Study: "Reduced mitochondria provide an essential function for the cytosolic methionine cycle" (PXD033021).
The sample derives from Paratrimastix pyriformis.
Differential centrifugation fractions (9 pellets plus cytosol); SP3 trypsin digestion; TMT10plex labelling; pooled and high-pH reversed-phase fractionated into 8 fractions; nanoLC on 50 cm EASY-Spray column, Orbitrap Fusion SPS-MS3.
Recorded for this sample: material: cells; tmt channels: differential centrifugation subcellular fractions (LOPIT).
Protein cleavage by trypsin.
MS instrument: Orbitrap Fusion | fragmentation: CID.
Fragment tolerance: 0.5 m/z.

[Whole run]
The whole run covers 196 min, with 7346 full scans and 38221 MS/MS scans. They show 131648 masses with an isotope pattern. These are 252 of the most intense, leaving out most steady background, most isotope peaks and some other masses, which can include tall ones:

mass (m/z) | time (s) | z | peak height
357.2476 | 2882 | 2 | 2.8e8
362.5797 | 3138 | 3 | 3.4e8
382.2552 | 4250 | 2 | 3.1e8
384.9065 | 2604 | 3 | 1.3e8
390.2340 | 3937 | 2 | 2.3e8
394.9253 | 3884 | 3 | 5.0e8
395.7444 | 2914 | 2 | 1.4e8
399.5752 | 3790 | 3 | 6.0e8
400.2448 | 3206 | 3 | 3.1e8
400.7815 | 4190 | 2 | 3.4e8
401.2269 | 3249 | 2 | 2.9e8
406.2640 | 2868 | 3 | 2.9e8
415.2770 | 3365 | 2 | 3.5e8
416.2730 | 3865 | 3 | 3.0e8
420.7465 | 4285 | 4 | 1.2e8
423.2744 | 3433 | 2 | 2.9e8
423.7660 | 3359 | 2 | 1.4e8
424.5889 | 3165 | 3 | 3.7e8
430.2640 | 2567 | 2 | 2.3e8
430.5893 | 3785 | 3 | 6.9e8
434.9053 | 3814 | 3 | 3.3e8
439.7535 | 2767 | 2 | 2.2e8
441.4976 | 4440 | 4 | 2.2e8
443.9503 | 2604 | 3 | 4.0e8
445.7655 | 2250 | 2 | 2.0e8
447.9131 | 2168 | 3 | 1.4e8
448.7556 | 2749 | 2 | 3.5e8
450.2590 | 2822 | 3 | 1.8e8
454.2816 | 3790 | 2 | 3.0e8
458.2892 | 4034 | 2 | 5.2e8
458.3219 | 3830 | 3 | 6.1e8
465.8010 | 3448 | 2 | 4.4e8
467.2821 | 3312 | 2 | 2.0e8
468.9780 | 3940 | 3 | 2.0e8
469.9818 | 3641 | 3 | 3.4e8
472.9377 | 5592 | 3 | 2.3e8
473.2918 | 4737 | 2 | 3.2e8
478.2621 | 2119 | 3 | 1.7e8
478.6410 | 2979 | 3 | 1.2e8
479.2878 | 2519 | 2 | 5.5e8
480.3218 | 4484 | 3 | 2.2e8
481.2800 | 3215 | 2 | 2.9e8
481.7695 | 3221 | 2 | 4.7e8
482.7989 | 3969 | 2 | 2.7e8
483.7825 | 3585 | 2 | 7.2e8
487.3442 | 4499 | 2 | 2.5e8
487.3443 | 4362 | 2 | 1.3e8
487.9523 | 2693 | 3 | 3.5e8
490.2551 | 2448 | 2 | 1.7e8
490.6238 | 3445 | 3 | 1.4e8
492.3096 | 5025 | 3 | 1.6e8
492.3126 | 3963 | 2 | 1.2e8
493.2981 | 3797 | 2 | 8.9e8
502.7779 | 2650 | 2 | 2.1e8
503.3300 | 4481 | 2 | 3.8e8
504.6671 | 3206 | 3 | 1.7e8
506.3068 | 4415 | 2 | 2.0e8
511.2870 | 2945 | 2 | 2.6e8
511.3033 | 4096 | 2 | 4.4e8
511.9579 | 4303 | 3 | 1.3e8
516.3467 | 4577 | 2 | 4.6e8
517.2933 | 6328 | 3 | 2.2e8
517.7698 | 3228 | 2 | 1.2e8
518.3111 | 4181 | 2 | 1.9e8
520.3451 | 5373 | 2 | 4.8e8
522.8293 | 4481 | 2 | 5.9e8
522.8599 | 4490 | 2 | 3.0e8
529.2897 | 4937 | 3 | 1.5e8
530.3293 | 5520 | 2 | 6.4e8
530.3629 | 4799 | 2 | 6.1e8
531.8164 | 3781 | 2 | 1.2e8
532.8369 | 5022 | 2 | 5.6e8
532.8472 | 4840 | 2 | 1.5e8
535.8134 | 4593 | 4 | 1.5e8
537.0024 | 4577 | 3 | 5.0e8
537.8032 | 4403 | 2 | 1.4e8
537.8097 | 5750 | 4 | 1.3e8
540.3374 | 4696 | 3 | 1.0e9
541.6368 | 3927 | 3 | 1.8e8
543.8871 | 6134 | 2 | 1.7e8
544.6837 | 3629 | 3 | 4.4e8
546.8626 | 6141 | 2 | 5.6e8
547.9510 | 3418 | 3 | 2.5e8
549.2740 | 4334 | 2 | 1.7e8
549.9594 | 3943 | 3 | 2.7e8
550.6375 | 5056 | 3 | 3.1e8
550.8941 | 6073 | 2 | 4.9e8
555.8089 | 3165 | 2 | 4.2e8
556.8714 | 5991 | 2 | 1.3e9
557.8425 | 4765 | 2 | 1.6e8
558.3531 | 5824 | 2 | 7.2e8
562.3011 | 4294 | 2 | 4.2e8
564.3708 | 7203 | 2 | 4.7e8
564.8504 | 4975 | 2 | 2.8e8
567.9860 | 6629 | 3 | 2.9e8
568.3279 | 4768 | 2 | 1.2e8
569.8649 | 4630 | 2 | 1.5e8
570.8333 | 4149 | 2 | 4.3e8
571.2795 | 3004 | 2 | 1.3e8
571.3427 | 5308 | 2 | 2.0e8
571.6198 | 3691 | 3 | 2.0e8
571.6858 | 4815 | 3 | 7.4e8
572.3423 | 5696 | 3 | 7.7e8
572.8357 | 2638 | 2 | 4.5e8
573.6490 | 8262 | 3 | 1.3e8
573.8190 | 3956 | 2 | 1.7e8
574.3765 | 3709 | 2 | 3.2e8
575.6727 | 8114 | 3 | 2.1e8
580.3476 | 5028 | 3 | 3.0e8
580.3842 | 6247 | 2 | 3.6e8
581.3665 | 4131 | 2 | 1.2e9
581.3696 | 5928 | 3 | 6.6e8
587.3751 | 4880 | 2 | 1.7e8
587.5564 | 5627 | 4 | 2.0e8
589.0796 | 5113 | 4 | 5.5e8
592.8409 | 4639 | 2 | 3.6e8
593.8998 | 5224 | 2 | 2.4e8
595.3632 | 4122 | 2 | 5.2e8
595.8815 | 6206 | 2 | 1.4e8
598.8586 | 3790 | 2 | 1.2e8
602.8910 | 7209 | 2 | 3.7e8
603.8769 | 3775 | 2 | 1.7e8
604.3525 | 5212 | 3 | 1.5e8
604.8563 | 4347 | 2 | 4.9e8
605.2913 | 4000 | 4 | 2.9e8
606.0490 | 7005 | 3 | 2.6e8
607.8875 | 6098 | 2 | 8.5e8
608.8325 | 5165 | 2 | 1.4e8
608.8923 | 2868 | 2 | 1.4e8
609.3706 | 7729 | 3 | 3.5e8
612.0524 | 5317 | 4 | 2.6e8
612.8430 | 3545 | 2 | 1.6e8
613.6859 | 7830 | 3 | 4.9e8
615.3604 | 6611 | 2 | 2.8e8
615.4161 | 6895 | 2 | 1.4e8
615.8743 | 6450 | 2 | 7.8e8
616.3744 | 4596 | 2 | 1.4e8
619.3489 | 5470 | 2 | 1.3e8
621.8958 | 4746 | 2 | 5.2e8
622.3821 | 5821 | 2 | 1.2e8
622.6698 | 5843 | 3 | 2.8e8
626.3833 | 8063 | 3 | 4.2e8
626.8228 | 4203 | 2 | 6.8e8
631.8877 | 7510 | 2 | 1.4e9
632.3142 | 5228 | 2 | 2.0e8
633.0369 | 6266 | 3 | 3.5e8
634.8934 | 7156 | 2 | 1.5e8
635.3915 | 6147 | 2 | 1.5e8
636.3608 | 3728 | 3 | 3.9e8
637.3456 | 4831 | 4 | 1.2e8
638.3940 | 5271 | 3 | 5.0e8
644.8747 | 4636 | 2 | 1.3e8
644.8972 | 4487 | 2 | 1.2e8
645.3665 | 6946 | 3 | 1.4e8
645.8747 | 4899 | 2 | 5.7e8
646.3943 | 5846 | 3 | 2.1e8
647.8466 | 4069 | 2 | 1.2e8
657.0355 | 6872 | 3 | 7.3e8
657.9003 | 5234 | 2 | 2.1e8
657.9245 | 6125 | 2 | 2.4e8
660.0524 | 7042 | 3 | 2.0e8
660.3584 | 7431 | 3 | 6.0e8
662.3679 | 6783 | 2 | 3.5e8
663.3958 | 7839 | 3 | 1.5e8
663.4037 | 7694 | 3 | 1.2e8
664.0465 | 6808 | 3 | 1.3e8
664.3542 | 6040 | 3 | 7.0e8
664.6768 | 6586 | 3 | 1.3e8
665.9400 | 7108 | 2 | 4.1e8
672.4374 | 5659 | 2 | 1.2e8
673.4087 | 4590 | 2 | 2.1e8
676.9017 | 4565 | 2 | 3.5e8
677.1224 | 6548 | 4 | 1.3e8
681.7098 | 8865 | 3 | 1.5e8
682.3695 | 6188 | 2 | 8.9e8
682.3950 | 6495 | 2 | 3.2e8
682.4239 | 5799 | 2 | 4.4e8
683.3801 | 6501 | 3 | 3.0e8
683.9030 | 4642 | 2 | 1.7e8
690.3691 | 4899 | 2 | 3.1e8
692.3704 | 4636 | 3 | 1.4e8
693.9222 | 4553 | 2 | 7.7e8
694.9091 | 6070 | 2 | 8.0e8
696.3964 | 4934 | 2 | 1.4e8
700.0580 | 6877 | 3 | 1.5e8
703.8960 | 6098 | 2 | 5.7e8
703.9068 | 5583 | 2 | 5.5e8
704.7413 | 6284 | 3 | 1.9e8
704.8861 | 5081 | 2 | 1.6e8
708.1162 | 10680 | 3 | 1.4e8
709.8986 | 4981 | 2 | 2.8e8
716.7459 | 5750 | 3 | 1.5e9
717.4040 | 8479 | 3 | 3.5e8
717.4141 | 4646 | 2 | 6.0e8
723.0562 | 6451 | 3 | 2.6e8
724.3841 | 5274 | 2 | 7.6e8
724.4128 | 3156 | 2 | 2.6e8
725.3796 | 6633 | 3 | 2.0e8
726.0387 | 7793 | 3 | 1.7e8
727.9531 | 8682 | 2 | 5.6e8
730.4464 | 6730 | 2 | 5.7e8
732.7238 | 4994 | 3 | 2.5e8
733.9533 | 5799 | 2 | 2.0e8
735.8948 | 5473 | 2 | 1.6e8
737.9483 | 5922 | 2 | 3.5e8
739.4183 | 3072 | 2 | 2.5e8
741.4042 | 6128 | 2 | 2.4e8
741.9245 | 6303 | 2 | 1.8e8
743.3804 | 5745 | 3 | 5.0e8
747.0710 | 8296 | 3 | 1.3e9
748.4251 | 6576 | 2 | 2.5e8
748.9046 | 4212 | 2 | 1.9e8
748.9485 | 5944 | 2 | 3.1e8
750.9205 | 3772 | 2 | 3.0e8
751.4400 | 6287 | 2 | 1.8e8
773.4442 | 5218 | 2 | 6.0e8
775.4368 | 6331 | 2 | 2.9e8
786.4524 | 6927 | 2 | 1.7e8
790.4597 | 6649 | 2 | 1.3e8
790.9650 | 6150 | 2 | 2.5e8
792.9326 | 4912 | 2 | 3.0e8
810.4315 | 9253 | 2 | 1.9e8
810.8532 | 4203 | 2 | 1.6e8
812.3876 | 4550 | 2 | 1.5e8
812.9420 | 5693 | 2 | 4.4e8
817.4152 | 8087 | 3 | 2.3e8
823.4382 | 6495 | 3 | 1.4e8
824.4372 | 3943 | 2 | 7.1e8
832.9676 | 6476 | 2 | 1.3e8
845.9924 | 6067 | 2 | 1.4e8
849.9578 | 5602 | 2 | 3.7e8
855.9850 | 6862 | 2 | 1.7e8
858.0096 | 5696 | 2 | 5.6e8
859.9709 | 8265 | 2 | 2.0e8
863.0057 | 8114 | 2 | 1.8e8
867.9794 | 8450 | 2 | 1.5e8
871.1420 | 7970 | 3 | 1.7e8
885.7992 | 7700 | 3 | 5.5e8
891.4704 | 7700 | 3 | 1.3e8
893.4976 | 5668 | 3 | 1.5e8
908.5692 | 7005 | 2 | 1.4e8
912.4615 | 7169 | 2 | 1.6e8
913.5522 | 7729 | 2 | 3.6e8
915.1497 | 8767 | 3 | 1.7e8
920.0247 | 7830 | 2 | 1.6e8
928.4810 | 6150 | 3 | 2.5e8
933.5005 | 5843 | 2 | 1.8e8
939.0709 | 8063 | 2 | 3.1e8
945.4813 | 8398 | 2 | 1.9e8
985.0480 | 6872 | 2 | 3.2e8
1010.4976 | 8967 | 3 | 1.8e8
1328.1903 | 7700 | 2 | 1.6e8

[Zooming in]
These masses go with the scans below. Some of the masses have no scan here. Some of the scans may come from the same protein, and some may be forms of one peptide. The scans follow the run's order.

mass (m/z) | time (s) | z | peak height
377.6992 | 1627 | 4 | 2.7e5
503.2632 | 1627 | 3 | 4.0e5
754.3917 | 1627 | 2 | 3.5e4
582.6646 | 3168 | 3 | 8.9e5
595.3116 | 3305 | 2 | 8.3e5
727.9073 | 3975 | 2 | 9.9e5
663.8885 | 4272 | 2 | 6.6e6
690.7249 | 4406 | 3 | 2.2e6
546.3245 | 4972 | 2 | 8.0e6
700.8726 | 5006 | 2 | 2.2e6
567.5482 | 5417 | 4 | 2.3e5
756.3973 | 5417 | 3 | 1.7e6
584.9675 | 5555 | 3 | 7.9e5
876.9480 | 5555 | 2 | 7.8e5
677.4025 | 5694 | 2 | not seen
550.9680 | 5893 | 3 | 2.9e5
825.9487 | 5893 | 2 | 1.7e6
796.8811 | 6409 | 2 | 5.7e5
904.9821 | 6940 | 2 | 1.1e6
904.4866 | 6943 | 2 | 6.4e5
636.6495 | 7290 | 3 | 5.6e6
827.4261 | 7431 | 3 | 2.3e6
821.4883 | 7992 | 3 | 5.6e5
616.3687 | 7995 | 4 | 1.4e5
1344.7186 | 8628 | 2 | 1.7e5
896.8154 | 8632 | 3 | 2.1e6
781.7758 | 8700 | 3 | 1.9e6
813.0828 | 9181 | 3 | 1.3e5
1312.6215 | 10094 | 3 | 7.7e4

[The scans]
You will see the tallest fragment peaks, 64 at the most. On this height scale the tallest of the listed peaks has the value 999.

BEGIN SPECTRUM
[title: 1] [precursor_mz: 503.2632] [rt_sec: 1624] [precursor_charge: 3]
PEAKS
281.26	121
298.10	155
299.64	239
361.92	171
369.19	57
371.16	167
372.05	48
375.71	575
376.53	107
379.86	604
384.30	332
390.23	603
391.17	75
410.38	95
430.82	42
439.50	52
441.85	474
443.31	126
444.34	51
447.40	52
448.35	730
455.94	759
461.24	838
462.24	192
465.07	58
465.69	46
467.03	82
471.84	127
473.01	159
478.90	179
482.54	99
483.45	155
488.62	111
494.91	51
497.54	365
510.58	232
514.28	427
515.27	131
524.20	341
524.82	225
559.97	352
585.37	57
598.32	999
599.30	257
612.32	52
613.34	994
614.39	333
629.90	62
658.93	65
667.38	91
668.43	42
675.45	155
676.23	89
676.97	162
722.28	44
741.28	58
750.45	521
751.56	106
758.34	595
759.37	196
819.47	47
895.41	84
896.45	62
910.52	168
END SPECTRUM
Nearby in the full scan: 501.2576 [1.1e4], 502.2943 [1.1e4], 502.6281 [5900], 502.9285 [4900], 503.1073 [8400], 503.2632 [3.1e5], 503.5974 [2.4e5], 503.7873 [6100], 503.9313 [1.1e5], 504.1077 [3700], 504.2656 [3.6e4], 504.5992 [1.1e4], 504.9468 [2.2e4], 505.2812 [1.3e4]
Matches:
#1 (+229.16)-NVAVHC(+57.02)HAGTGR: 0.99
From: Tyrosine specific protein phosphatases domain-containing protein (PAPYR_2723, A0ABQ8UP00)
Annotated peaks: y(4) (390.23) | y(5) (461.24) | y(6) (598.32) | y(6)²⁺ (299.64) | y(7) (758.34) | y(7)²⁺ (379.86) | y(8) (895.41) | y(8)²⁺ (448.35) | b(2) (443.31) | b(3) (514.28) | b(4) (613.34) | b(5) (750.45) | b(5)²⁺ (375.71) | b(6) (910.52) | b(6)²⁺ (455.94) | b(7)²⁺ (524.20) | b(8)²⁺ (559.97) | b(11)²⁺ (667.38) | y(7)-NH3 (741.28) | b(10)-H2O²⁺ (629.90) | a(4) (585.37) | y(4) 13C (391.17) | b(2) 13C (444.34) | y(5) 13C (462.24) | b(3) 13C (515.27) | y(6) 13C (599.30) | b(4) 13C (614.39) | b(5) 13C (751.56) | y(7) 13C (759.37) | y(8) 13C (896.45)

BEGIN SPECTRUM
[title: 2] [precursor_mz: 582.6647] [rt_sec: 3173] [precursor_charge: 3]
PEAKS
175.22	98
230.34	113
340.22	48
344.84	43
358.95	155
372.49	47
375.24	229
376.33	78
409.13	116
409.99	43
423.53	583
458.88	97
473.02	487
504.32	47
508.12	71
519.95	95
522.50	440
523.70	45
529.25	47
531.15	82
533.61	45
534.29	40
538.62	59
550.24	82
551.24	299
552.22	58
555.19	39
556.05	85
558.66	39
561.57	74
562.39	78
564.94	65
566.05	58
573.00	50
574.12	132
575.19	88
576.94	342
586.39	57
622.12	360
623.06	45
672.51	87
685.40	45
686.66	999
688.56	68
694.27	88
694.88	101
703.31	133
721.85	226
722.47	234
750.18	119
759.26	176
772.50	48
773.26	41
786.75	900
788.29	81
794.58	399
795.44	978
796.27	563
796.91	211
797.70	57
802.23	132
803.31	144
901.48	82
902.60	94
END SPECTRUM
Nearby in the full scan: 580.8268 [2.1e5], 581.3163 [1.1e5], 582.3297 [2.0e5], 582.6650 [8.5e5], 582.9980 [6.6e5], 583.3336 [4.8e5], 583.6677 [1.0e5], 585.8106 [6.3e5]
Matches:
#1 (+229.16)-EK(+229.16)EVVQAEAER: 0.99
From: Dynein regulatory complex subunit 3 (PAPYR_6008, A0ABQ8UGE3)
Annotated peaks: y(1) (175.22) | y(3) (375.24) | y(4) (504.32) | y(6) (703.31) | y(7) (802.23) | y(8) (901.48) | y(10)²⁺ (694.88) | b(3)²⁺ (423.53) | b(4)²⁺ (473.02) | b(5)²⁺ (522.50) | b(6)²⁺ (586.39) | b(7)²⁺ (622.12) | b(8)²⁺ (686.66) | b(9)²⁺ (721.85) | b(10)²⁺ (786.75) | b(2)²⁺ or b(1) (358.95) | prec-H2O³⁺ (576.94) | y(3) 13C (376.33)

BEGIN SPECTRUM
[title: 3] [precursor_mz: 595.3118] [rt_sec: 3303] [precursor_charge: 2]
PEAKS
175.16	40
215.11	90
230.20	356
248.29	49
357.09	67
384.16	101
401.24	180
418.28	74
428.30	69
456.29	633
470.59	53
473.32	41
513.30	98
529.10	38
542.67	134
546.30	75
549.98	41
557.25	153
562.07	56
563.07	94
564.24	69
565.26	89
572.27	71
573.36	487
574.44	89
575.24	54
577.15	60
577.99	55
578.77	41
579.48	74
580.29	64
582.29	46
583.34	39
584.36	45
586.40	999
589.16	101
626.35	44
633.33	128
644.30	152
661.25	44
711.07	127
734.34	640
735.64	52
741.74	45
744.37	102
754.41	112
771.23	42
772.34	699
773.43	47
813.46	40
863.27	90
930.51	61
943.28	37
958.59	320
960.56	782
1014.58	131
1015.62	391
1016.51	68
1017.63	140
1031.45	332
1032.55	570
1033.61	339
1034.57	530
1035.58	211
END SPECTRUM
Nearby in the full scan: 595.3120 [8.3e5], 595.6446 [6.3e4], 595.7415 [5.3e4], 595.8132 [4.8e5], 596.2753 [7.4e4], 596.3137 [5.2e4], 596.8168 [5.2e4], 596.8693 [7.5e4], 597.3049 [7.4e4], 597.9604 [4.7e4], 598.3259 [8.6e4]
Matches:
#1 (+229.16)-PETSQWGR: 0.99
From: Radial spoke head protein 9 homolog (PAPYR_6266, A0ABQ8UFW8)
Annotated peaks: y(1) (175.16) | y(3) (418.28) | y(4) (546.30) | y(5) (633.33) | y(6) (734.34) | y(7) (863.27) | b(2) (456.29) | b(3) (557.25) | b(4) (644.30) | b(5) (772.34) | b(6) (958.59) | b(7) (1015.62) | y(2)-NH3 (215.11) | y(3)-NH3 (401.24) | b(4)-H2O (626.35) | b(5)-H2O (754.41) | a(2) (428.30) | a(5) (744.37) | a(6) (930.51) | prec-H2O²⁺ (586.40) | b(5) 13C (773.43) | b(7) 13C (1016.51)

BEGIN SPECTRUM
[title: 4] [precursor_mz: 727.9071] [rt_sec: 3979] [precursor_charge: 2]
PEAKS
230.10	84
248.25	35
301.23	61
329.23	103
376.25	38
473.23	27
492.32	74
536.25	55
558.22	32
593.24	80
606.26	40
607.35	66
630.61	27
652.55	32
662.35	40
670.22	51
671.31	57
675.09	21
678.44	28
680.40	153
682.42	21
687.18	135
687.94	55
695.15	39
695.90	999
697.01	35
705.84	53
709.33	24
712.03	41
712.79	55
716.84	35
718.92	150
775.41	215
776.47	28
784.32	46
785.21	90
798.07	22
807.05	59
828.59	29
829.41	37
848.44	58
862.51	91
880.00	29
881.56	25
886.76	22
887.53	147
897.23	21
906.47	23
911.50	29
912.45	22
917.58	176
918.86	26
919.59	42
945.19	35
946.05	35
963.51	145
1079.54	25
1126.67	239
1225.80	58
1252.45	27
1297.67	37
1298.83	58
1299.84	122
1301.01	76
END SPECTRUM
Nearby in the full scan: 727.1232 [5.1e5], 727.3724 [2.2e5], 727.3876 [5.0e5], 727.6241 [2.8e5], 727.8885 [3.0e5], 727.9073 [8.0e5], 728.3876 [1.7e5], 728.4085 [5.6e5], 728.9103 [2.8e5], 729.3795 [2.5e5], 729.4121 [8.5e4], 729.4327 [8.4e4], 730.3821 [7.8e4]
Matches:
#1 (+229.16)-VYTSPAAC(+57.02)K(+229.16): 0.99
From: tRNA (guanine(26)-N(2))-dimethyltransferase (PAPYR_1774, A0ABQ8UWD1)
Annotated peaks: y(1) (376.25) | y(2) (536.25) | y(3) (607.35) | y(4) (678.44) | y(5) (775.41) | y(6) (862.51) | y(7) (963.51) | y(8) (1126.67) | b(1) (329.23) | b(2) (492.32) | b(3) (593.24) | b(4) (680.40) | b(6) (848.44) | b(7) (919.59) | b(8) (1079.54) | b(4)-H2O (662.35) | a(1) (301.23) | prec-H2O²⁺ (718.92) | y(5) 13C (776.47)

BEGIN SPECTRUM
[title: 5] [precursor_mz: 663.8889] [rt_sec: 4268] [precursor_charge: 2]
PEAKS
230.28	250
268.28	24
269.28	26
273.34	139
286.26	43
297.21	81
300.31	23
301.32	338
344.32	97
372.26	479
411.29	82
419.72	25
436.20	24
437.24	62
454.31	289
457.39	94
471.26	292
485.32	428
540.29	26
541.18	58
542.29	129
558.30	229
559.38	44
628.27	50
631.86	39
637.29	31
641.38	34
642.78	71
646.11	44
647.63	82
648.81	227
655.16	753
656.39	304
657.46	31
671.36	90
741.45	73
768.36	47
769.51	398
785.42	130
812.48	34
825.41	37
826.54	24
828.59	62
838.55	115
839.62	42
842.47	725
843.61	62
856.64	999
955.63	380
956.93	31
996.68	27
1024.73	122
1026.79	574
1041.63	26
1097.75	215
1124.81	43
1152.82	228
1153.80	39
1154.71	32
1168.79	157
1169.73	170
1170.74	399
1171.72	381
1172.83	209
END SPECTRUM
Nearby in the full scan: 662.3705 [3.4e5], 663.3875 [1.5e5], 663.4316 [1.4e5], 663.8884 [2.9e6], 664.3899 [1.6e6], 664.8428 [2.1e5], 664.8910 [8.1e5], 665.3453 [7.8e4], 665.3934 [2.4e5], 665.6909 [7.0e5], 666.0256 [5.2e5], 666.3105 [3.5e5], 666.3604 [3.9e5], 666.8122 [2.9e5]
Matches:
#1 (+229.16)-AALGNLSPAQR: 0.99
From: N-acetyl-D-glucosamine kinase (PAPYR_3371, A0ABQ8UPH5)
Annotated peaks: y(4) (471.26) | y(5) (558.30) | y(6) (671.36) | y(7) (785.42) | y(8) (842.47) | y(9) (955.63) | y(10) (1026.79) | b(1) (301.32) | b(2) (372.26) | b(3) (485.32) | b(4) (542.29) | b(6) (769.51) | b(7) (856.64) | b(9) (1024.73) | b(10) (1152.82) | y(2)-NH3 (286.26) | y(4)-NH3 (454.31) | y(5)-H2O (540.29) | y(7)-NH3 (768.36) | y(8)-NH3 (825.41) | b(7)-H2O (838.55) | a(1) (273.34) | a(2) (344.32) | a(3) (457.39) | a(7) (828.59) | a(9) (996.68) | prec-H2O²⁺ (655.16) | y(5) 13C (559.38) | y(8)-NH3 13C (826.54) | y(8) 13C (843.61) | b(10) 13C (1153.80)

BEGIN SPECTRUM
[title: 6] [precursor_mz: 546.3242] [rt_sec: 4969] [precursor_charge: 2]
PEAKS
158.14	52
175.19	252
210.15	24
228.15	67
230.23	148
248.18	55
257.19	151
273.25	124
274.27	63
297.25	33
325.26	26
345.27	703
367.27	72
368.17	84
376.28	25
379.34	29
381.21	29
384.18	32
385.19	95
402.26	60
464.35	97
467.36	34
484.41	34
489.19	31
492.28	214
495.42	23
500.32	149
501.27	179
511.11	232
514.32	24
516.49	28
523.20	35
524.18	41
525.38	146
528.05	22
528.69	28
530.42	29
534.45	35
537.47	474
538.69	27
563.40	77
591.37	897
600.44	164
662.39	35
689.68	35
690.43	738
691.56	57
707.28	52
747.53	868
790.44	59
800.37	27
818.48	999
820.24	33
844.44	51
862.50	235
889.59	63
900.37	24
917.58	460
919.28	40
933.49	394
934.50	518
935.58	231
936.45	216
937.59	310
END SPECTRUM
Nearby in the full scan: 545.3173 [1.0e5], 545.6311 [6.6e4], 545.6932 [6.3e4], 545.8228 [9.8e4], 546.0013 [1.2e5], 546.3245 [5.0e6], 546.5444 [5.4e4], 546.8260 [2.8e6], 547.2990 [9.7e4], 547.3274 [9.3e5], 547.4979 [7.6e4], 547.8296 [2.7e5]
Matches:
#1 (+229.16)-DFVVQVR: 0.99
From: Tyrosine specific protein phosphatases domain-containing protein (PAPYR_2723, A0ABQ8UP00)
Annotated peaks: y(1) (175.19) | y(2) (274.27) | y(3) (402.26) | y(4) (501.27) | y(5) (600.44) | y(6) (747.53) | b(1) (345.27) | b(2) (492.28) | b(3) (591.37) | b(4) (690.43) | b(5) (818.48) | b(6) (917.58) | y(1)-NH3 (158.14) | y(2)-NH3 (257.19) | y(3)-H2O (384.18) | y(3)-NH3 (385.19) | y(4)-NH3 (484.41) | a(2) (464.35) | a(3) (563.40) | a(6) (889.59) | prec-H2O²⁺ (537.47) | b(4) 13C (691.56)

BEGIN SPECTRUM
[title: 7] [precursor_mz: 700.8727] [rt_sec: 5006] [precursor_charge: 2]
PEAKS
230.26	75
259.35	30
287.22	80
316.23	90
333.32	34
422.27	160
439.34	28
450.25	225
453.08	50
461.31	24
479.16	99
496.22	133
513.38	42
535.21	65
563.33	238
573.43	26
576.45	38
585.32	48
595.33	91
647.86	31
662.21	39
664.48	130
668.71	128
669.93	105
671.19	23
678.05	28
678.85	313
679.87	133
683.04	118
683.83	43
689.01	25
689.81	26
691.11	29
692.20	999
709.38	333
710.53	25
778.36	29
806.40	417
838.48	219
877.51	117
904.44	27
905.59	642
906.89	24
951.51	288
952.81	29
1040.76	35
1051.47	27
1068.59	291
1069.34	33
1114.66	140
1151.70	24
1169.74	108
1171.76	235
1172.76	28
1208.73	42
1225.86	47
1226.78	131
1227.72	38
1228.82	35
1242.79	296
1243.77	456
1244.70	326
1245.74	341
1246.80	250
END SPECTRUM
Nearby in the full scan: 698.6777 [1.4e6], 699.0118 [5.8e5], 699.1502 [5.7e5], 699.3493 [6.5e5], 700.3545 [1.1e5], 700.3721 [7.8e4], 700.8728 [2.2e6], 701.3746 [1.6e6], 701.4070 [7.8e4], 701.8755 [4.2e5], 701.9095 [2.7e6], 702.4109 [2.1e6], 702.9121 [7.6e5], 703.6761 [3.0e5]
Matches:
#1 (+229.16)-GYLENVYTGR: 0.99
From: Dynein regulatory complex subunit 3 (PAPYR_6008, A0ABQ8UGE3)
Annotated peaks: y(3) (333.32) | y(4) (496.22) | y(5) (595.33) | y(6) (709.38) | y(7) (838.48) | y(8) (951.51) | y(9) (1114.66) | b(1) (287.22) | b(2) (450.25) | b(3) (563.33) | b(5) (806.40) | b(6) (905.59) | b(7) (1068.59) | b(8) (1169.74) | b(9) (1226.78) | y(3)-NH3 (316.23) | y(4)-NH3 (479.16) | b(7)-NH3 (1051.47) | b(8)-H2O (1151.70) | b(9)-H2O (1208.73) | a(1) (259.35) | a(2) (422.27) | a(4) (664.48) | a(6) (877.51) | prec-H2O²⁺ (692.20) | y(6) 13C (710.53) | b(9) 13C (1227.72)

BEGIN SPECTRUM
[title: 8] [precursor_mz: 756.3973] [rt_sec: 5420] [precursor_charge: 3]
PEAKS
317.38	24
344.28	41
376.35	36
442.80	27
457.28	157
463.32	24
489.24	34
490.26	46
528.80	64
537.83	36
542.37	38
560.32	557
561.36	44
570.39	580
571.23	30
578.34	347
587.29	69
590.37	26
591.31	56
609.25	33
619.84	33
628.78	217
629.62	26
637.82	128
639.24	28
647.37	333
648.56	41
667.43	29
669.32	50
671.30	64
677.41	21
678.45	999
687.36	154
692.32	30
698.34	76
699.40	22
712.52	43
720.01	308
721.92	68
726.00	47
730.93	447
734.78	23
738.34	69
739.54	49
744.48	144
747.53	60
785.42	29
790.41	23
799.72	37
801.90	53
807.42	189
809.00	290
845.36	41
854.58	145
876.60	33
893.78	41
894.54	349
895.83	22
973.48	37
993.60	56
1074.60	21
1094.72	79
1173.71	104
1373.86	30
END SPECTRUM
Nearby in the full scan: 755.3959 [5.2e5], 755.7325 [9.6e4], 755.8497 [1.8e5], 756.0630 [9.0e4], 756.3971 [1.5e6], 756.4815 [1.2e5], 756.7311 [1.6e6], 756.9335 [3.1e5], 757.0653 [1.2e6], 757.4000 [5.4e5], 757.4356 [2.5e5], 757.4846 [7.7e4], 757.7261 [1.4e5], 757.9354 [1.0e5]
Matches:
#1 (+229.16)-SPAWSSGATVTVSC(+57.02)SPSK(+229.16): 0.99
From: Pregnancy-associated plasma protein A (PAPYR_7678, A0ABQ8UCF1)
Annotated peaks: y(1) (376.35) | y(2) (463.32) | y(3) (560.32) | y(4) (647.37) | y(5) (807.42) | y(6) (894.54) | y(7) (993.60) | y(8) (1094.72) | b(1) (317.38) | b(4) (671.30) | b(8) (973.48) | b(9) (1074.60) | b(9)²⁺ (537.83) | b(10) (1173.71) | b(10)²⁺ (587.29) | b(11)²⁺ (637.82) | b(12) (1373.86) | b(12)²⁺ (687.36) | b(13)²⁺ (730.93) | b(15)²⁺ (854.58) | y(3)-H2O (542.37) | b(10)-H2O²⁺ (578.34) | b(11)-H2O²⁺ (628.78) | b(12)-H2O²⁺ (678.45) | a(3) (457.28) | y(3) 13C (561.36) | y(4) 13C (648.56)

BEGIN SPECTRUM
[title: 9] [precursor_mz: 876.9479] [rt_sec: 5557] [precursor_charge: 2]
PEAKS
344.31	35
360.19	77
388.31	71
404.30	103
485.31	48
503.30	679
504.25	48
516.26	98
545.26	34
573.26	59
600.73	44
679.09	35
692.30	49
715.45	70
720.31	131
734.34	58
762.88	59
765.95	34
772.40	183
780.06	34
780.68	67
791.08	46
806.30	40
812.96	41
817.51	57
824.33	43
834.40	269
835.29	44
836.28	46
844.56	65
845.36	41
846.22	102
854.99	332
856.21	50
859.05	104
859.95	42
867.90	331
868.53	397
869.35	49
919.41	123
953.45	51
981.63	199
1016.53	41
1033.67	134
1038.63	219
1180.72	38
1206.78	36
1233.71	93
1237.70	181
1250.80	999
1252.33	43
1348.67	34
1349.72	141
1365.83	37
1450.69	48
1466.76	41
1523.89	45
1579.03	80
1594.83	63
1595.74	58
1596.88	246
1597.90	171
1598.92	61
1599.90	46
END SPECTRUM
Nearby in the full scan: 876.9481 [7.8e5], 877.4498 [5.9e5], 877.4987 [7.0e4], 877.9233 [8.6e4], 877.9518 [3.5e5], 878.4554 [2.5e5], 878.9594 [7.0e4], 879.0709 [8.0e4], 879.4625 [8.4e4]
Matches:
#1 (+229.16)-GTQGFNFGPDVTQR: 0.99
From: Serine/threonine-protein phosphatase (PAPYR_3563, A0ABQ8US54)
Annotated peaks: y(3) (404.30) | y(4) (503.30) | y(6) (715.45) | y(7) (772.40) | y(8) (919.41) | y(9) (1033.67) | y(10) (1180.72) | y(11) (1237.70) | y(12) (1365.83) | y(13) (1466.76) | b(2) (388.31) | b(3) (516.26) | b(4) (573.26) | b(5) (720.31) | b(6) (834.40) | b(7) (981.63) | b(8) (1038.63) | b(10) (1250.80) | b(11) (1349.72) | b(12) (1450.69) | b(13) (1579.03) | y(4)-H2O (485.31) | y(9)-NH3 (1016.53) | y(12)-NH3 (1348.67) | b(6)-NH3 (817.51) | b(10)-NH3 (1233.71) | a(2) (360.19) | a(4) (545.26) | prec-H2O²⁺ (867.90) | y(4) 13C (504.25) | b(6) 13C (835.29)

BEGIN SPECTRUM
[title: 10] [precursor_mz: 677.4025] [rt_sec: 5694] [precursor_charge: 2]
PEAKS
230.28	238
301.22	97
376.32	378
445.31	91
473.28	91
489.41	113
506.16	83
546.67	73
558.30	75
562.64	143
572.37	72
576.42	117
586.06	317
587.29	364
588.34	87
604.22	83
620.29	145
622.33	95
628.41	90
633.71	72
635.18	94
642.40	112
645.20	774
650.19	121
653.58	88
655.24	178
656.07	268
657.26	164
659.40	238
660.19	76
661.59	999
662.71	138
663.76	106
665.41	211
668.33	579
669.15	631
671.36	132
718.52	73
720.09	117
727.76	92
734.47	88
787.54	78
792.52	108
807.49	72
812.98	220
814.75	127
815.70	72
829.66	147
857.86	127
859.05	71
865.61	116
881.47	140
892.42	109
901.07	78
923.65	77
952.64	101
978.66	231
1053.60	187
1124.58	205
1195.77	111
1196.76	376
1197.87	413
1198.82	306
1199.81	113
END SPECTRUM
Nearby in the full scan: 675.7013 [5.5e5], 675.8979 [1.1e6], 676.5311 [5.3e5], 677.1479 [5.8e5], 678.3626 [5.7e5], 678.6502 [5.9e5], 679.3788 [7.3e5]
Matches:
#1 (+229.16)-ATANFMLK(+229.16): 0.99
From: Serine/threonine-protein phosphatase (PAPYR_3563, A0ABQ8US54)
Annotated peaks: y(1) (376.32) | y(2) (489.41) | y(3) (620.29) | y(5) (881.47) | y(6) (952.64) | y(7) (1053.60) | b(1) (301.22) | b(3) (473.28) | b(4) (587.29) | b(5) (734.47) | b(7) (978.66) | a(3) (445.31) | prec-H2O²⁺ (668.33) | b(4) 13C (588.34)

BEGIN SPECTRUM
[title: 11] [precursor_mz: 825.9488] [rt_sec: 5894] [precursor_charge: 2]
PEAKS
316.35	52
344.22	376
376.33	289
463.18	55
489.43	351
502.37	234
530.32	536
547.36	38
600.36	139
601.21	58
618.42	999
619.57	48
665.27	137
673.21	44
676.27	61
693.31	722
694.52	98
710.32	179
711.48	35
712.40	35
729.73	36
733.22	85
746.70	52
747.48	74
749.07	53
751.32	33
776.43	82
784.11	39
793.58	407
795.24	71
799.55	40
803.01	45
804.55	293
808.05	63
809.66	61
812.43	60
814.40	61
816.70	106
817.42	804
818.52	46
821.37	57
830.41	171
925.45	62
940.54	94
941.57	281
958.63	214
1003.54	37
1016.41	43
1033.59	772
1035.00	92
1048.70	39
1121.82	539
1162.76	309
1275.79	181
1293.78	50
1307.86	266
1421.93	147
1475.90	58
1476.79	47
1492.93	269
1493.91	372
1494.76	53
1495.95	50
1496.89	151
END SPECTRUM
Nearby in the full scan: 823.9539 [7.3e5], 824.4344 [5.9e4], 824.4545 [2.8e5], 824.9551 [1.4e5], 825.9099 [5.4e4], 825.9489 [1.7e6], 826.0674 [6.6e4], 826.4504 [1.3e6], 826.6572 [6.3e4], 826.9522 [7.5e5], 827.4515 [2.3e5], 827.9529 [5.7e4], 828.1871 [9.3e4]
Matches:
#1 (+229.16)-NWYQPDELK(+229.16): 0.99
From: Pregnancy-associated plasma protein A (PAPYR_7678, A0ABQ8UCF1)
Annotated peaks: y(1) (376.33) | y(2) (489.43) | y(3) (618.42) | y(4) (733.22) | y(5) (830.41) | y(6) (958.63) | y(7) (1121.82) | y(8) (1307.86) | b(1) (344.22) | b(2) (530.32) | b(3) (693.31) | b(4) (821.37) | b(6) (1033.59) | b(7) (1162.76) | b(8) (1275.79) | y(3)-H2O (600.36) | y(5)-H2O (812.43) | y(6)-H2O (940.54) | y(6)-NH3 (941.57) | b(3)-NH3 (676.27) | b(4)-NH3 (804.55) | b(6)-NH3 (1016.41) | a(1) (316.35) | a(2) (502.37) | a(3) (665.27) | prec-H2O²⁺ (817.42) | y(3)-H2O 13C (601.21) | y(3) 13C (619.57)

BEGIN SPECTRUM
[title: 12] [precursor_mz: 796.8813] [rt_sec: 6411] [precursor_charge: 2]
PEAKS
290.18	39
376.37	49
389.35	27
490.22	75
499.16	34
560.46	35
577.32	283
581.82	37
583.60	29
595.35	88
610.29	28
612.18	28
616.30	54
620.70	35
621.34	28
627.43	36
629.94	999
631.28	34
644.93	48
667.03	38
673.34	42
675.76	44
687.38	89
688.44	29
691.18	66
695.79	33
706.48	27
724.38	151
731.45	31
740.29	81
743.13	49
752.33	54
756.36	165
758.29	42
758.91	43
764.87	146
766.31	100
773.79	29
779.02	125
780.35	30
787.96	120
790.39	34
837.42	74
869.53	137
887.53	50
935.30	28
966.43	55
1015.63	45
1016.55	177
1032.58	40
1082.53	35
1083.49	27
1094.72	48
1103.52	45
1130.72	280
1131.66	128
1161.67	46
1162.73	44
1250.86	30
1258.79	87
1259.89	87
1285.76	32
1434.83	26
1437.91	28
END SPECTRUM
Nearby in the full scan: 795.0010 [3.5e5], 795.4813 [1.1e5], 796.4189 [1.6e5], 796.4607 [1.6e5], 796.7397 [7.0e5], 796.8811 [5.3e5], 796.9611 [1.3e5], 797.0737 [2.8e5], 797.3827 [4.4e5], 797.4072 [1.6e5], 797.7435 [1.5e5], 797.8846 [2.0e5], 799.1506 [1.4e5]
Matches:
#1 (+42.01)-AEQQQELFSTVDR: 0.99
From: cysteine-S-conjugate beta-lyase (PAPYR_8999, A0ABQ8UGI6)
Annotated peaks: y(2) (290.18) | y(3) (389.35) | y(4) (490.22) | y(5) (577.32) | y(6) (724.38) | y(7) (837.42) | y(8) (966.43) | y(9) (1094.72) | y(12)²⁺ (740.29) | b(4) (499.16) | b(5) (627.43) | b(6) (756.36) | b(7) (869.53) | b(8) (1016.55) | b(9) (1103.52) | y(6)-H2O (706.48) | b(5)-NH3 (610.29) | b(11)-H2O (1285.76) | prec-H2O²⁺ (787.96)

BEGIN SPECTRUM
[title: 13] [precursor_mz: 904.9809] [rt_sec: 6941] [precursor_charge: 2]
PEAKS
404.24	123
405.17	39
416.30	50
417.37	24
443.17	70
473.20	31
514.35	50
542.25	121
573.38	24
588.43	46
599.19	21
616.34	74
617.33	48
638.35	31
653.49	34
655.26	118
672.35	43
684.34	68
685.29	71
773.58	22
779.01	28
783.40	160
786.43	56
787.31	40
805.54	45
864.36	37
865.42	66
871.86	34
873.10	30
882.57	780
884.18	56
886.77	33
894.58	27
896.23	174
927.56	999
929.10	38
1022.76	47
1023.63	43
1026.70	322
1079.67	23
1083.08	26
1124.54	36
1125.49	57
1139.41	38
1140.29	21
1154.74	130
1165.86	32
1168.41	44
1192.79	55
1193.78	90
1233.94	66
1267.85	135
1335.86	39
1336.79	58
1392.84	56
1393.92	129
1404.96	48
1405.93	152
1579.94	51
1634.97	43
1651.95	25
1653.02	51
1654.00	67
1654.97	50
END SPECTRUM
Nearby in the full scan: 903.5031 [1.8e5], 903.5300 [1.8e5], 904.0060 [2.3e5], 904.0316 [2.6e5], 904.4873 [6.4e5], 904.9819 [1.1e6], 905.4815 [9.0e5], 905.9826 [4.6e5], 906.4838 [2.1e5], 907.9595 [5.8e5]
Matches:
#1 (+229.16)-WGPNPLQ(+0.98)GLPDSAAR: 0.80
From: dTMP kinase (PAPYR_7323, A0ABQ8UIZ2), if the peptide is right
Annotated peaks: y(4) (404.24) | y(6) (616.34) | y(8) (786.43) | y(11) (1125.49) | y(13) (1336.79) | y(14) (1393.92) | b(1) (416.30) | b(2) (473.20) | b(4) (684.34) | b(6) (894.58) | b(9) (1193.78) | b(11) (1405.93) | b(14) (1634.97) | a(3) (542.25) | prec-H2O²⁺ (896.23) | y(4) 13C (405.17)

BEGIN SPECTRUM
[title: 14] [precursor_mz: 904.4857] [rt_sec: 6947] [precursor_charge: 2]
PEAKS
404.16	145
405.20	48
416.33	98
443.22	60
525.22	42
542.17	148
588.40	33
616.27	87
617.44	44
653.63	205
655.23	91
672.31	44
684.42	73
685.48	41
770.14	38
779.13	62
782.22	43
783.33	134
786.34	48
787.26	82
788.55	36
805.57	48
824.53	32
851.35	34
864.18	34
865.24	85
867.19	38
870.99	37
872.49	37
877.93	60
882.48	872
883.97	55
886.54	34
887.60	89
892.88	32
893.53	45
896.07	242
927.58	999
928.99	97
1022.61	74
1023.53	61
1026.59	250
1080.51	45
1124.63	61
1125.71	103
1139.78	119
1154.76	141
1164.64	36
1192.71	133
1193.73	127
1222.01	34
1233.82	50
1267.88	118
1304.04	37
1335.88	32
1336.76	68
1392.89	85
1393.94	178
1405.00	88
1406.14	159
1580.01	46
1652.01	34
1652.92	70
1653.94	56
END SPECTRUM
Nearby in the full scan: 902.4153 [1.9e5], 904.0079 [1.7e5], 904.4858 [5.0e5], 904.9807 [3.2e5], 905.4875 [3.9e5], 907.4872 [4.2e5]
Matches:
#1 (+229.16)-WGPNPLQGLPDSAAR: 0.75
From: dTMP kinase (PAPYR_7323, A0ABQ8UIZ2), if the peptide is right
Annotated peaks: y(4) (404.16) | y(6) (616.27) | y(8) (786.34) | y(11) (1124.63) | y(13) (1335.88) | y(14) (1392.89) | b(1) (416.33) | b(4) (684.42) | b(7) (1022.61) | b(9) (1192.71) | b(11) (1405.00) | a(3) (542.17) | a(9) (1164.64) | y(4) 13C (405.20) | y(6) 13C (617.44) | b(4) 13C (685.48) | b(7) 13C (1023.53)

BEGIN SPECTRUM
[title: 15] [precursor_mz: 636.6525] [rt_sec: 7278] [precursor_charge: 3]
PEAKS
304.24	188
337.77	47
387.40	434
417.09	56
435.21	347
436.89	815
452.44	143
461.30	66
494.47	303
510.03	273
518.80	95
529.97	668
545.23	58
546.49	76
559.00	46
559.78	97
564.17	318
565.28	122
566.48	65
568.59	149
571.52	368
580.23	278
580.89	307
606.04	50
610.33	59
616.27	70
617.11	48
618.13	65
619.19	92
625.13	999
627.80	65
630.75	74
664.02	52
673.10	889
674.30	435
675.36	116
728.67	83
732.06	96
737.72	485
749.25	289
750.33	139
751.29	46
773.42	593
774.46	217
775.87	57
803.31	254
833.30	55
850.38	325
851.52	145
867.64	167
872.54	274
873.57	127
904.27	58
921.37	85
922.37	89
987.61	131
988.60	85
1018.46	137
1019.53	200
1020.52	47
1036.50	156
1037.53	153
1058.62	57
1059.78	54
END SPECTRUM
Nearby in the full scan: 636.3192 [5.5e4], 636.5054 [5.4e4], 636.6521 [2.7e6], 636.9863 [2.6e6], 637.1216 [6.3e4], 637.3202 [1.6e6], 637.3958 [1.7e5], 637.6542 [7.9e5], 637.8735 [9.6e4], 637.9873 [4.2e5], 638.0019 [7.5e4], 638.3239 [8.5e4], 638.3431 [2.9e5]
Matches:
#1 (+229.16)-ALMEVVDATNAEMER: 0.99
From: Radial spoke head protein 9 homolog (PAPYR_6266, A0ABQ8UFW8)
Annotated peaks: y(2) (304.24) | y(3) (435.21) | y(4) (564.17) | y(6) (749.25) | y(7) (850.38) | y(8) (921.37) | y(8)²⁺ (461.30) | y(9) (1036.50) | y(9)²⁺ (518.80) | y(10)²⁺ (568.59) | b(3) (545.23) | b(5) (773.42) | b(6) (872.54) | b(7) (987.61) | b(7)²⁺ (494.47) | b(8) (1058.62) | b(8)²⁺ (529.97) | b(9)²⁺ (580.23) | b(11)²⁺ (673.10) | b(12)²⁺ (737.72) | b(13)²⁺ (803.31) | b(14)²⁺ (867.64) | y(8)-H2O²⁺ (452.44) | b(9)-H2O²⁺ (571.52) | b(11)-H2O²⁺ (664.02) | b(12)-H2O²⁺ (728.67) | prec-H2O³⁺ (630.75) | y(4) 13C (565.28) | y(6) 13C (750.33) | b(5) 13C (774.46) | y(7) 13C (851.52) | b(6) 13C (873.57) | b(7) 13C (988.60)

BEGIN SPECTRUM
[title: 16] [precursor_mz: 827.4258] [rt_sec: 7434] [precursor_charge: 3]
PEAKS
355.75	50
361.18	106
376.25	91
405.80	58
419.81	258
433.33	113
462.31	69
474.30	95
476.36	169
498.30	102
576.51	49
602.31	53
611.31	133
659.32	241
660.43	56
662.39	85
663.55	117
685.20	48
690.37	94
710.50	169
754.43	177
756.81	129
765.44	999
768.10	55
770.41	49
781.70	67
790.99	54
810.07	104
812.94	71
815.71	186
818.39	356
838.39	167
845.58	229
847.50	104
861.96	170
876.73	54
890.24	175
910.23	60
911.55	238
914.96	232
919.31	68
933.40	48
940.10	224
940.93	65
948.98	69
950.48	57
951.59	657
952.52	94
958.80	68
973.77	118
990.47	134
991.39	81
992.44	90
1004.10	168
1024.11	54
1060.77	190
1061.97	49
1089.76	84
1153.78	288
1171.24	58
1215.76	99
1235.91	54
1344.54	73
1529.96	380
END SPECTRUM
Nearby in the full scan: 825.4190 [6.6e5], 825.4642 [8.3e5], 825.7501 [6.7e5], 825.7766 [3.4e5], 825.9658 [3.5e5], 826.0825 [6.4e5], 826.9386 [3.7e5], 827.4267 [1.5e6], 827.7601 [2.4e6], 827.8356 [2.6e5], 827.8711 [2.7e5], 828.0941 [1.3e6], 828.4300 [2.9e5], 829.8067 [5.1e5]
Matches:
#1 (+229.16)-MHLVQLPGC(+57.02)NQQWGQLWR: 0.99
From: Tyrosine specific protein phosphatases domain-containing protein (PAPYR_2723, A0ABQ8UP00)
Annotated peaks: y(3) (474.30) | y(4) (602.31) | y(5) (659.32) | y(6) (845.58) | y(7) (973.77) | y(9) (1215.76) | y(12) (1529.96) | y(12)²⁺ (765.44) | y(16)²⁺ (992.44) | b(2) (498.30) | b(3) (611.31) | b(4) (710.50) | b(4)²⁺ (355.75) | b(5) (838.39) | b(5)²⁺ (419.81) | b(6) (951.59) | b(6)²⁺ (476.36) | b(10)²⁺ (690.37) | b(11)²⁺ (754.43) | b(12)²⁺ (818.39) | b(13)²⁺ (911.55) | b(14)²⁺ (940.10) | b(15)²⁺ (1004.10) | b(17)²⁺ (1153.78) | y(2) or b(1) (361.18) | y(17)²⁺ or b(16)²⁺ (1060.77) | y(5) 13C (660.43) | b(6) 13C (952.52)

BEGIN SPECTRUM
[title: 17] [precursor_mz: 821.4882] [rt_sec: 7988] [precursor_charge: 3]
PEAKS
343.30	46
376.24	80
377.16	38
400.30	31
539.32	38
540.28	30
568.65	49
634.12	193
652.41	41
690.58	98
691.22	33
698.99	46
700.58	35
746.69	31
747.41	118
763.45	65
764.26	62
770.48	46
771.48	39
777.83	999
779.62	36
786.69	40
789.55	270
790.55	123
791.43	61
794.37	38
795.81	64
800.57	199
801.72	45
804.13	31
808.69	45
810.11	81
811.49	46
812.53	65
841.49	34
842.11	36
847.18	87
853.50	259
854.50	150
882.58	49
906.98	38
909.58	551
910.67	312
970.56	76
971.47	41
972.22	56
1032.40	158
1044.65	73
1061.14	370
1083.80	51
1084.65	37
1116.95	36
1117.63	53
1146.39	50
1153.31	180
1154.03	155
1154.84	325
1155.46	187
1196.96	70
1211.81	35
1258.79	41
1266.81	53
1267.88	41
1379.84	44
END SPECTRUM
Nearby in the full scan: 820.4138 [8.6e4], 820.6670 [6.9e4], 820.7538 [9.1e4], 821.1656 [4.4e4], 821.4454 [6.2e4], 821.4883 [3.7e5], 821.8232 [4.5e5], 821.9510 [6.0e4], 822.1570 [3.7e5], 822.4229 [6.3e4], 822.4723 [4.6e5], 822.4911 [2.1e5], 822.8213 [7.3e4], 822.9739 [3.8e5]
Matches:
#1 (+229.16)-IGPAMAAEILK(+229.16)PC(+57.02)LYK(+229.16): 0.99
From: Ribosomal RNA-processing protein 8 (PAPYR_6033, A0ABQ8UG42)
Annotated peaks: y(1) (376.24) | y(2) (539.32) | y(3) (652.41) | y(4) (812.53) | y(5) (909.58) | y(6) (1266.81) | y(6)²⁺ (634.12) | y(7) (1379.84) | y(7)²⁺ (690.58) | y(8)²⁺ (747.41) | y(9)²⁺ (811.49) | y(10)²⁺ (847.18) | y(11)²⁺ (882.58) | y(14)²⁺ (1032.40) | b(1) (343.30) | b(2) (400.30) | b(6) (770.48) | b(7) (841.49) | b(8) (970.56) | b(9) (1083.80) | b(11)²⁺ (777.83) | y(5) 13C (910.67) | b(8) 13C (971.47) | b(9) 13C (1084.65) | y(6) 13C (1267.88)

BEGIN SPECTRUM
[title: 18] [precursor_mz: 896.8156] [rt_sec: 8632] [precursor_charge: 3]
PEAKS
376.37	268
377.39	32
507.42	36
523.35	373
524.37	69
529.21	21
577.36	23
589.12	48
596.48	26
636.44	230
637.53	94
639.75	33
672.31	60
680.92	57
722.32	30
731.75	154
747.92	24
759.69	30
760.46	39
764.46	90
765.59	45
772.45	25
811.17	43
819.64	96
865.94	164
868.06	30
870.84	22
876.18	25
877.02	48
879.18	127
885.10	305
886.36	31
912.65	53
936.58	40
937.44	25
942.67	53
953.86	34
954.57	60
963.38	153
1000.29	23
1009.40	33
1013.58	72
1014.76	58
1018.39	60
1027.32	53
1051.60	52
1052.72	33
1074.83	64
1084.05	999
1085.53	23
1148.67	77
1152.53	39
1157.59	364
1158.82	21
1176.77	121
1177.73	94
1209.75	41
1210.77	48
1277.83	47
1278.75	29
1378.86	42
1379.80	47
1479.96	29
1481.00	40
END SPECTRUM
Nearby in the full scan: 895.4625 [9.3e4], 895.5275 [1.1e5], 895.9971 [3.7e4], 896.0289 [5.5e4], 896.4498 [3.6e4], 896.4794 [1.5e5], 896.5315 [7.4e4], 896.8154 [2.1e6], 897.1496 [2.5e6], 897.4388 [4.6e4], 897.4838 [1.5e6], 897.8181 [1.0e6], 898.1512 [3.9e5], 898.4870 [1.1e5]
Matches:
#1 (+229.16)-WINEQLYTTTGTDATQLFK(+229.16): 0.99
From: Ribosomal RNA-processing protein 8 (PAPYR_6033, A0ABQ8UG42)
Annotated peaks: y(1) (376.37) | y(2) (523.35) | y(3) (636.44) | y(4) (764.46) | y(6) (936.58) | y(7) (1051.60) | y(9) (1209.75) | b(4) (772.45) | b(6) (1013.58) | b(7) (1176.77) | b(8) (1277.83) | b(9) (1378.86) | b(12)²⁺ (819.64) | b(13)²⁺ (877.02) | b(14)²⁺ (912.65) | b(15)²⁺ (963.38) | b(17)²⁺ (1084.05) | b(9)-H2O²⁺ (680.92) | b(10)-H2O²⁺ or b(10)-NH3²⁺ (731.75) | y(1) 13C (377.39) | y(2) 13C (524.37) | y(3) 13C (637.53) | y(4) 13C (765.59) | y(6) 13C (937.44) | b(6) 13C (1014.76) | y(7) 13C (1052.72) | b(7) 13C (1177.73) | b(8) 13C (1278.75)

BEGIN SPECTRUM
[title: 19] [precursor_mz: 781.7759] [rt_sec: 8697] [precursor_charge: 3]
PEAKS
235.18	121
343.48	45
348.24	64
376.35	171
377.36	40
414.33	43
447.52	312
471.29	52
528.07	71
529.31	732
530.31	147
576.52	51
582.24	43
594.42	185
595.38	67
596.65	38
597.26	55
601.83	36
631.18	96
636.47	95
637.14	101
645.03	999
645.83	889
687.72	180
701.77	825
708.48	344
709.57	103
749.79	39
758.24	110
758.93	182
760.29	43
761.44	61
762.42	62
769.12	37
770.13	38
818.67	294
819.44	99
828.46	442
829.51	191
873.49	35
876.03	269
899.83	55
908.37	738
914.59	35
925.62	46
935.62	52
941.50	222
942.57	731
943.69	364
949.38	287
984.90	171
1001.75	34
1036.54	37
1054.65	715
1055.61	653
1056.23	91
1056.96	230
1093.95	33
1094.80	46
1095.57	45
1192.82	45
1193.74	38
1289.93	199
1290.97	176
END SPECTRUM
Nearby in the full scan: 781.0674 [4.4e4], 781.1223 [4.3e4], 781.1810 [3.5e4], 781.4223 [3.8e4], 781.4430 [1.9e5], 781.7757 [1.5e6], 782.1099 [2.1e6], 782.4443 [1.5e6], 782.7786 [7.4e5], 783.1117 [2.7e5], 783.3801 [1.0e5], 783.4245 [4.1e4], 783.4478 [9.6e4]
Matches:
#1 (+229.16)-LADPSDILPHLYANFAK(+229.16): 0.99
From: N-acetyl-D-glucosamine kinase (PAPYR_3371, A0ABQ8UPH5)
Annotated peaks: y(1) (376.35) | y(2) (447.52) | y(3) (594.42) | y(4) (708.48) | y(6) (942.57) | y(7) (1055.61) | y(8) (1192.82) | y(11)²⁺ (758.93) | y(14)²⁺ (908.37) | b(2) (414.33) | b(3) (529.31) | b(6) (828.46) | b(7) (941.50) | b(8) (1054.65) | b(8)²⁺ (528.07) | b(10)²⁺ (645.03) | b(13)²⁺ (818.67) | b(15)²⁺ (949.38) | b(16)²⁺ (984.90) | y(5)-H2O (761.44) | y(5)-NH3 (762.42) | y(6)-NH3 (925.62) | b(8)-H2O (1036.54) | b(11)²⁺ or y(10)²⁺ (701.77) | y(1) 13C (377.36) | b(3) 13C (530.31) | y(3) 13C (595.38) | y(4) 13C (709.57) | b(6) 13C (829.51) | y(6) 13C (943.69) | y(8) 13C (1193.74)

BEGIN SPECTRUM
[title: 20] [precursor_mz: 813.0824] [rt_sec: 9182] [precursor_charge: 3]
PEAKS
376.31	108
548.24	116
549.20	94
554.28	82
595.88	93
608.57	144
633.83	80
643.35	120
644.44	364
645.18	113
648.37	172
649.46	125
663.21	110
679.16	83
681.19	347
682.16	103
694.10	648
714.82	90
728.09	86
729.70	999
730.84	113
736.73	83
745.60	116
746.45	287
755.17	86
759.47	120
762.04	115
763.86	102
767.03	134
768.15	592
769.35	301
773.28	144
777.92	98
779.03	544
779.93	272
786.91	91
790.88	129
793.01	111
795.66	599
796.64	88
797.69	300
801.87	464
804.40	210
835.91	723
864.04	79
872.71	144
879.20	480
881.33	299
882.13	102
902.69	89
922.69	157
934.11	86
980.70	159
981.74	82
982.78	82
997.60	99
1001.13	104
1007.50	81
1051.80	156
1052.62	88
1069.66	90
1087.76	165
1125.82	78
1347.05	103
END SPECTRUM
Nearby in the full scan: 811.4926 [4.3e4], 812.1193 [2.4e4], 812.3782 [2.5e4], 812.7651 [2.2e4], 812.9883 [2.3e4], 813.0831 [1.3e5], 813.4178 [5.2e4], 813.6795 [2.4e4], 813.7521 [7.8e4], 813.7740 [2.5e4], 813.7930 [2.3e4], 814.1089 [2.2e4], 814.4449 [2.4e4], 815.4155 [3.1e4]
Matches:
#1 (+229.16)-EDVSITQDVAVAVLSDEDFR: 0.90
From: Checkpoint protein (PAPYR_9557, A0ABQ8UCU4)
Annotated peaks: y(5) (681.19) | y(6) (768.15) | y(7) (881.33) | y(18)²⁺ (982.78) | b(5) (773.28) | b(10)²⁺ (644.44) | b(11)²⁺ (694.10) | b(12)²⁺ (729.70) | b(13)²⁺ (779.03) | b(14)²⁺ (835.91) | b(15)²⁺ (879.20) | b(17)²⁺ (1001.13) | y(4)-H2O (548.24) | y(5)-H2O (663.21) | y(5) 13C (682.16) | y(6) 13C (769.35) | y(7) 13C (882.13)

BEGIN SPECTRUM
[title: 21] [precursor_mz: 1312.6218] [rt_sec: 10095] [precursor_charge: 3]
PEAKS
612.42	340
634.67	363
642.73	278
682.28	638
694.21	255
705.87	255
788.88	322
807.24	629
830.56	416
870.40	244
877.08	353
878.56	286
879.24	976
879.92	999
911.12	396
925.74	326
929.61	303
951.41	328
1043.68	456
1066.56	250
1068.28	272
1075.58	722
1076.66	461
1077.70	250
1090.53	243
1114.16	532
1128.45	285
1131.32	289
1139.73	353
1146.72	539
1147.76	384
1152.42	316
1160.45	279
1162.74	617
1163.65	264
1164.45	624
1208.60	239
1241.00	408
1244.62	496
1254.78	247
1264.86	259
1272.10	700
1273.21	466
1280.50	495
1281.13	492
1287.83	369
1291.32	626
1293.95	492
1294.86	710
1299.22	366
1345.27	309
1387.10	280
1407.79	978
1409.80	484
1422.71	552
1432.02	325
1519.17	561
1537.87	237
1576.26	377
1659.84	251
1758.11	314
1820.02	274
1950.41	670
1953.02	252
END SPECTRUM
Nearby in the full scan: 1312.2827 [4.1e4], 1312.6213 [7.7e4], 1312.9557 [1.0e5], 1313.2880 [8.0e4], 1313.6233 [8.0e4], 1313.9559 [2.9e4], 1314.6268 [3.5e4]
Matches:
#1 (+229.16)-C(+57.02)MIDMYYSNWQDLQTPGPVLFAPTAGYQPADR isolated at M+1: 0.85
From: Pregnancy-associated plasma protein A (PAPYR_7678, A0ABQ8UCF1)
Annotated peaks: y(10) (1075.58) | y(11) (1146.72) | y(12) (1293.95) | y(16) (1659.84) | y(16)²⁺ (830.56) | y(17)²⁺ (879.24) | y(18)²⁺ (929.61) | y(23)²⁺ (1264.86) | b(3) (634.67) | b(6) (1043.68) | b(9) (1407.79) | y(17)-H2O²⁺ (870.40) | b(12)-NH3 (1820.02) | y(10) 13C (1076.66) | y(11) 13C (1147.76)

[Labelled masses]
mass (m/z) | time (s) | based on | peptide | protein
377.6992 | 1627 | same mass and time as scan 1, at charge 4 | (+229.16)-NVAVHC(+57.02)HAGTGR | Tyrosine specific protein phosphatases domain-containing protein (A0ABQ8UP00)
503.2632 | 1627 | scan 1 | (+229.16)-NVAVHC(+57.02)HAGTGR | Tyrosine specific protein phosphatases domain-containing protein (A0ABQ8UP00)
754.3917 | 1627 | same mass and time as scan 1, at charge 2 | (+229.16)-NVAVHC(+57.02)HAGTGR | Tyrosine specific protein phosphatases domain-containing protein (A0ABQ8UP00)
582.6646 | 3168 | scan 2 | (+229.16)-EK(+229.16)EVVQAEAER | Dynein regulatory complex subunit 3 (A0ABQ8UGE3)
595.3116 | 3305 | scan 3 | (+229.16)-PETSQWGR | Radial spoke head protein 9 homolog (A0ABQ8UFW8)
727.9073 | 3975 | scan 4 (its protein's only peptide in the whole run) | (+229.16)-VYTSPAAC(+57.02)K(+229.16) | tRNA (guanine(26)-N(2))-dimethyltransferase (A0ABQ8UWD1) (rests on one peptide)
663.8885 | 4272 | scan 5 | (+229.16)-AALGNLSPAQR | N-acetyl-D-glucosamine kinase (A0ABQ8UPH5)
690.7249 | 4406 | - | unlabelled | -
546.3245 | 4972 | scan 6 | (+229.16)-DFVVQVR | Tyrosine specific protein phosphatases domain-containing protein (A0ABQ8UP00)
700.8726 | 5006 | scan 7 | (+229.16)-GYLENVYTGR | Dynein regulatory complex subunit 3 (A0ABQ8UGE3)
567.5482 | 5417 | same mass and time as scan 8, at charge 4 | (+229.16)-SPAWSSGATVTVSC(+57.02)SPSK(+229.16) | Pregnancy-associated plasma protein A (A0ABQ8UCF1)
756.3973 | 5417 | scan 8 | (+229.16)-SPAWSSGATVTVSC(+57.02)SPSK(+229.16) | Pregnancy-associated plasma protein A (A0ABQ8UCF1)
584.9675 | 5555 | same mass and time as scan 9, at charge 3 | (+229.16)-GTQGFNFGPDVTQR | Serine/threonine-protein phosphatase (A0ABQ8US54)
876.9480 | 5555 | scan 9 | (+229.16)-GTQGFNFGPDVTQR | Serine/threonine-protein phosphatase (A0ABQ8US54)
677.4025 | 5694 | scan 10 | (+229.16)-ATANFMLK(+229.16) | Serine/threonine-protein phosphatase (A0ABQ8US54)
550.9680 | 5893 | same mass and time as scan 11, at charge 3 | (+229.16)-NWYQPDELK(+229.16) | Pregnancy-associated plasma protein A (A0ABQ8UCF1)
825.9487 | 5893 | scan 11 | (+229.16)-NWYQPDELK(+229.16) | Pregnancy-associated plasma protein A (A0ABQ8UCF1)
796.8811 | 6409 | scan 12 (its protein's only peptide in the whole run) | (+42.01)-AEQQQELFSTVDR | cysteine-S-conjugate beta-lyase (A0ABQ8UGI6) (rests on one peptide)
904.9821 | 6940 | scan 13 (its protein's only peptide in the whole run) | (+229.16)-WGPNPLQ(+0.98)GLPDSAAR (uncertain) | dTMP kinase (A0ABQ8UIZ2), if the peptide is right (rests on one peptide)
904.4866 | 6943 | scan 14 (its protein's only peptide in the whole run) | (+229.16)-WGPNPLQGLPDSAAR (uncertain) | dTMP kinase (A0ABQ8UIZ2), if the peptide is right (rests on one peptide)
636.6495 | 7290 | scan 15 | (+229.16)-ALMEVVDATNAEMER | Radial spoke head protein 9 homolog (A0ABQ8UFW8)
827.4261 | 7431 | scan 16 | (+229.16)-MHLVQLPGC(+57.02)NQQWGQLWR | Tyrosine specific protein phosphatases domain-containing protein (A0ABQ8UP00)
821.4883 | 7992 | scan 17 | (+229.16)-IGPAMAAEILK(+229.16)PC(+57.02)LYK(+229.16) | Ribosomal RNA-processing protein 8 (A0ABQ8UG42)
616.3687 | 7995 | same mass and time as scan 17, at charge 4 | (+229.16)-IGPAMAAEILK(+229.16)PC(+57.02)LYK(+229.16) | Ribosomal RNA-processing protein 8 (A0ABQ8UG42)
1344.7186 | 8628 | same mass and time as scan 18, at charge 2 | (+229.16)-WINEQLYTTTGTDATQLFK(+229.16) | Ribosomal RNA-processing protein 8 (A0ABQ8UG42)
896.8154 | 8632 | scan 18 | (+229.16)-WINEQLYTTTGTDATQLFK(+229.16) | Ribosomal RNA-processing protein 8 (A0ABQ8UG42)
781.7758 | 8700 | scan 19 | (+229.16)-LADPSDILPHLYANFAK(+229.16) | N-acetyl-D-glucosamine kinase (A0ABQ8UPH5)
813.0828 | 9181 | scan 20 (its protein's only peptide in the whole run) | (+229.16)-EDVSITQDVAVAVLSDEDFR | Checkpoint protein (A0ABQ8UCU4) (rests on one peptide)
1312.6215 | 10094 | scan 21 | (+229.16)-C(+57.02)MIDMYYSNWQDLQTPGPVLFAPTAGYQPADR isolated at M+1 | Pregnancy-associated plasma protein A (A0ABQ8UCF1)

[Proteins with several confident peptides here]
- Scans 1, 6 and 16: 3 peptides of Tyrosine specific protein phosphatases domain-containing protein (PAPYR_2723, A0ABQ8UP00). These scans cover residues 5-22, 96-102 and 110-121 of its 171 residues.
- Scans 2 and 7: 2 peptides of Dynein regulatory complex subunit 3 (PAPYR_6008, A0ABQ8UGE3). These scans cover residues 268-277 and 481-491 of its 518 residues.
- Scans 3 and 15: 2 peptides of Radial spoke head protein 9 homolog (PAPYR_6266, A0ABQ8UFW8). These scans cover residues 286-293 and 320-334 of its 359 residues.
- Scans 5 and 19: 2 peptides of N-acetyl-D-glucosamine kinase (PAPYR_3371, A0ABQ8UPH5). These scans cover residues 211-227 and 265-275 of its 370 residues.
- Scans 8, 11 and 21: 3 peptides of Pregnancy-associated plasma protein A (PAPYR_7678, A0ABQ8UCF1). These scans cover residues 292-300, 475-506 and 531-548 of its 917 residues.
- Scans 9 and 10: 2 peptides of Serine/threonine-protein phosphatase (PAPYR_3563, A0ABQ8US54). These scans cover residues 124-131 and 450-463 of its 550 residues.
- Scans 17 and 18: 2 peptides of Ribosomal RNA-processing protein 8 (PAPYR_6033, A0ABQ8UG42). These scans cover residues 113-131 and 302-317 of its 331 residues.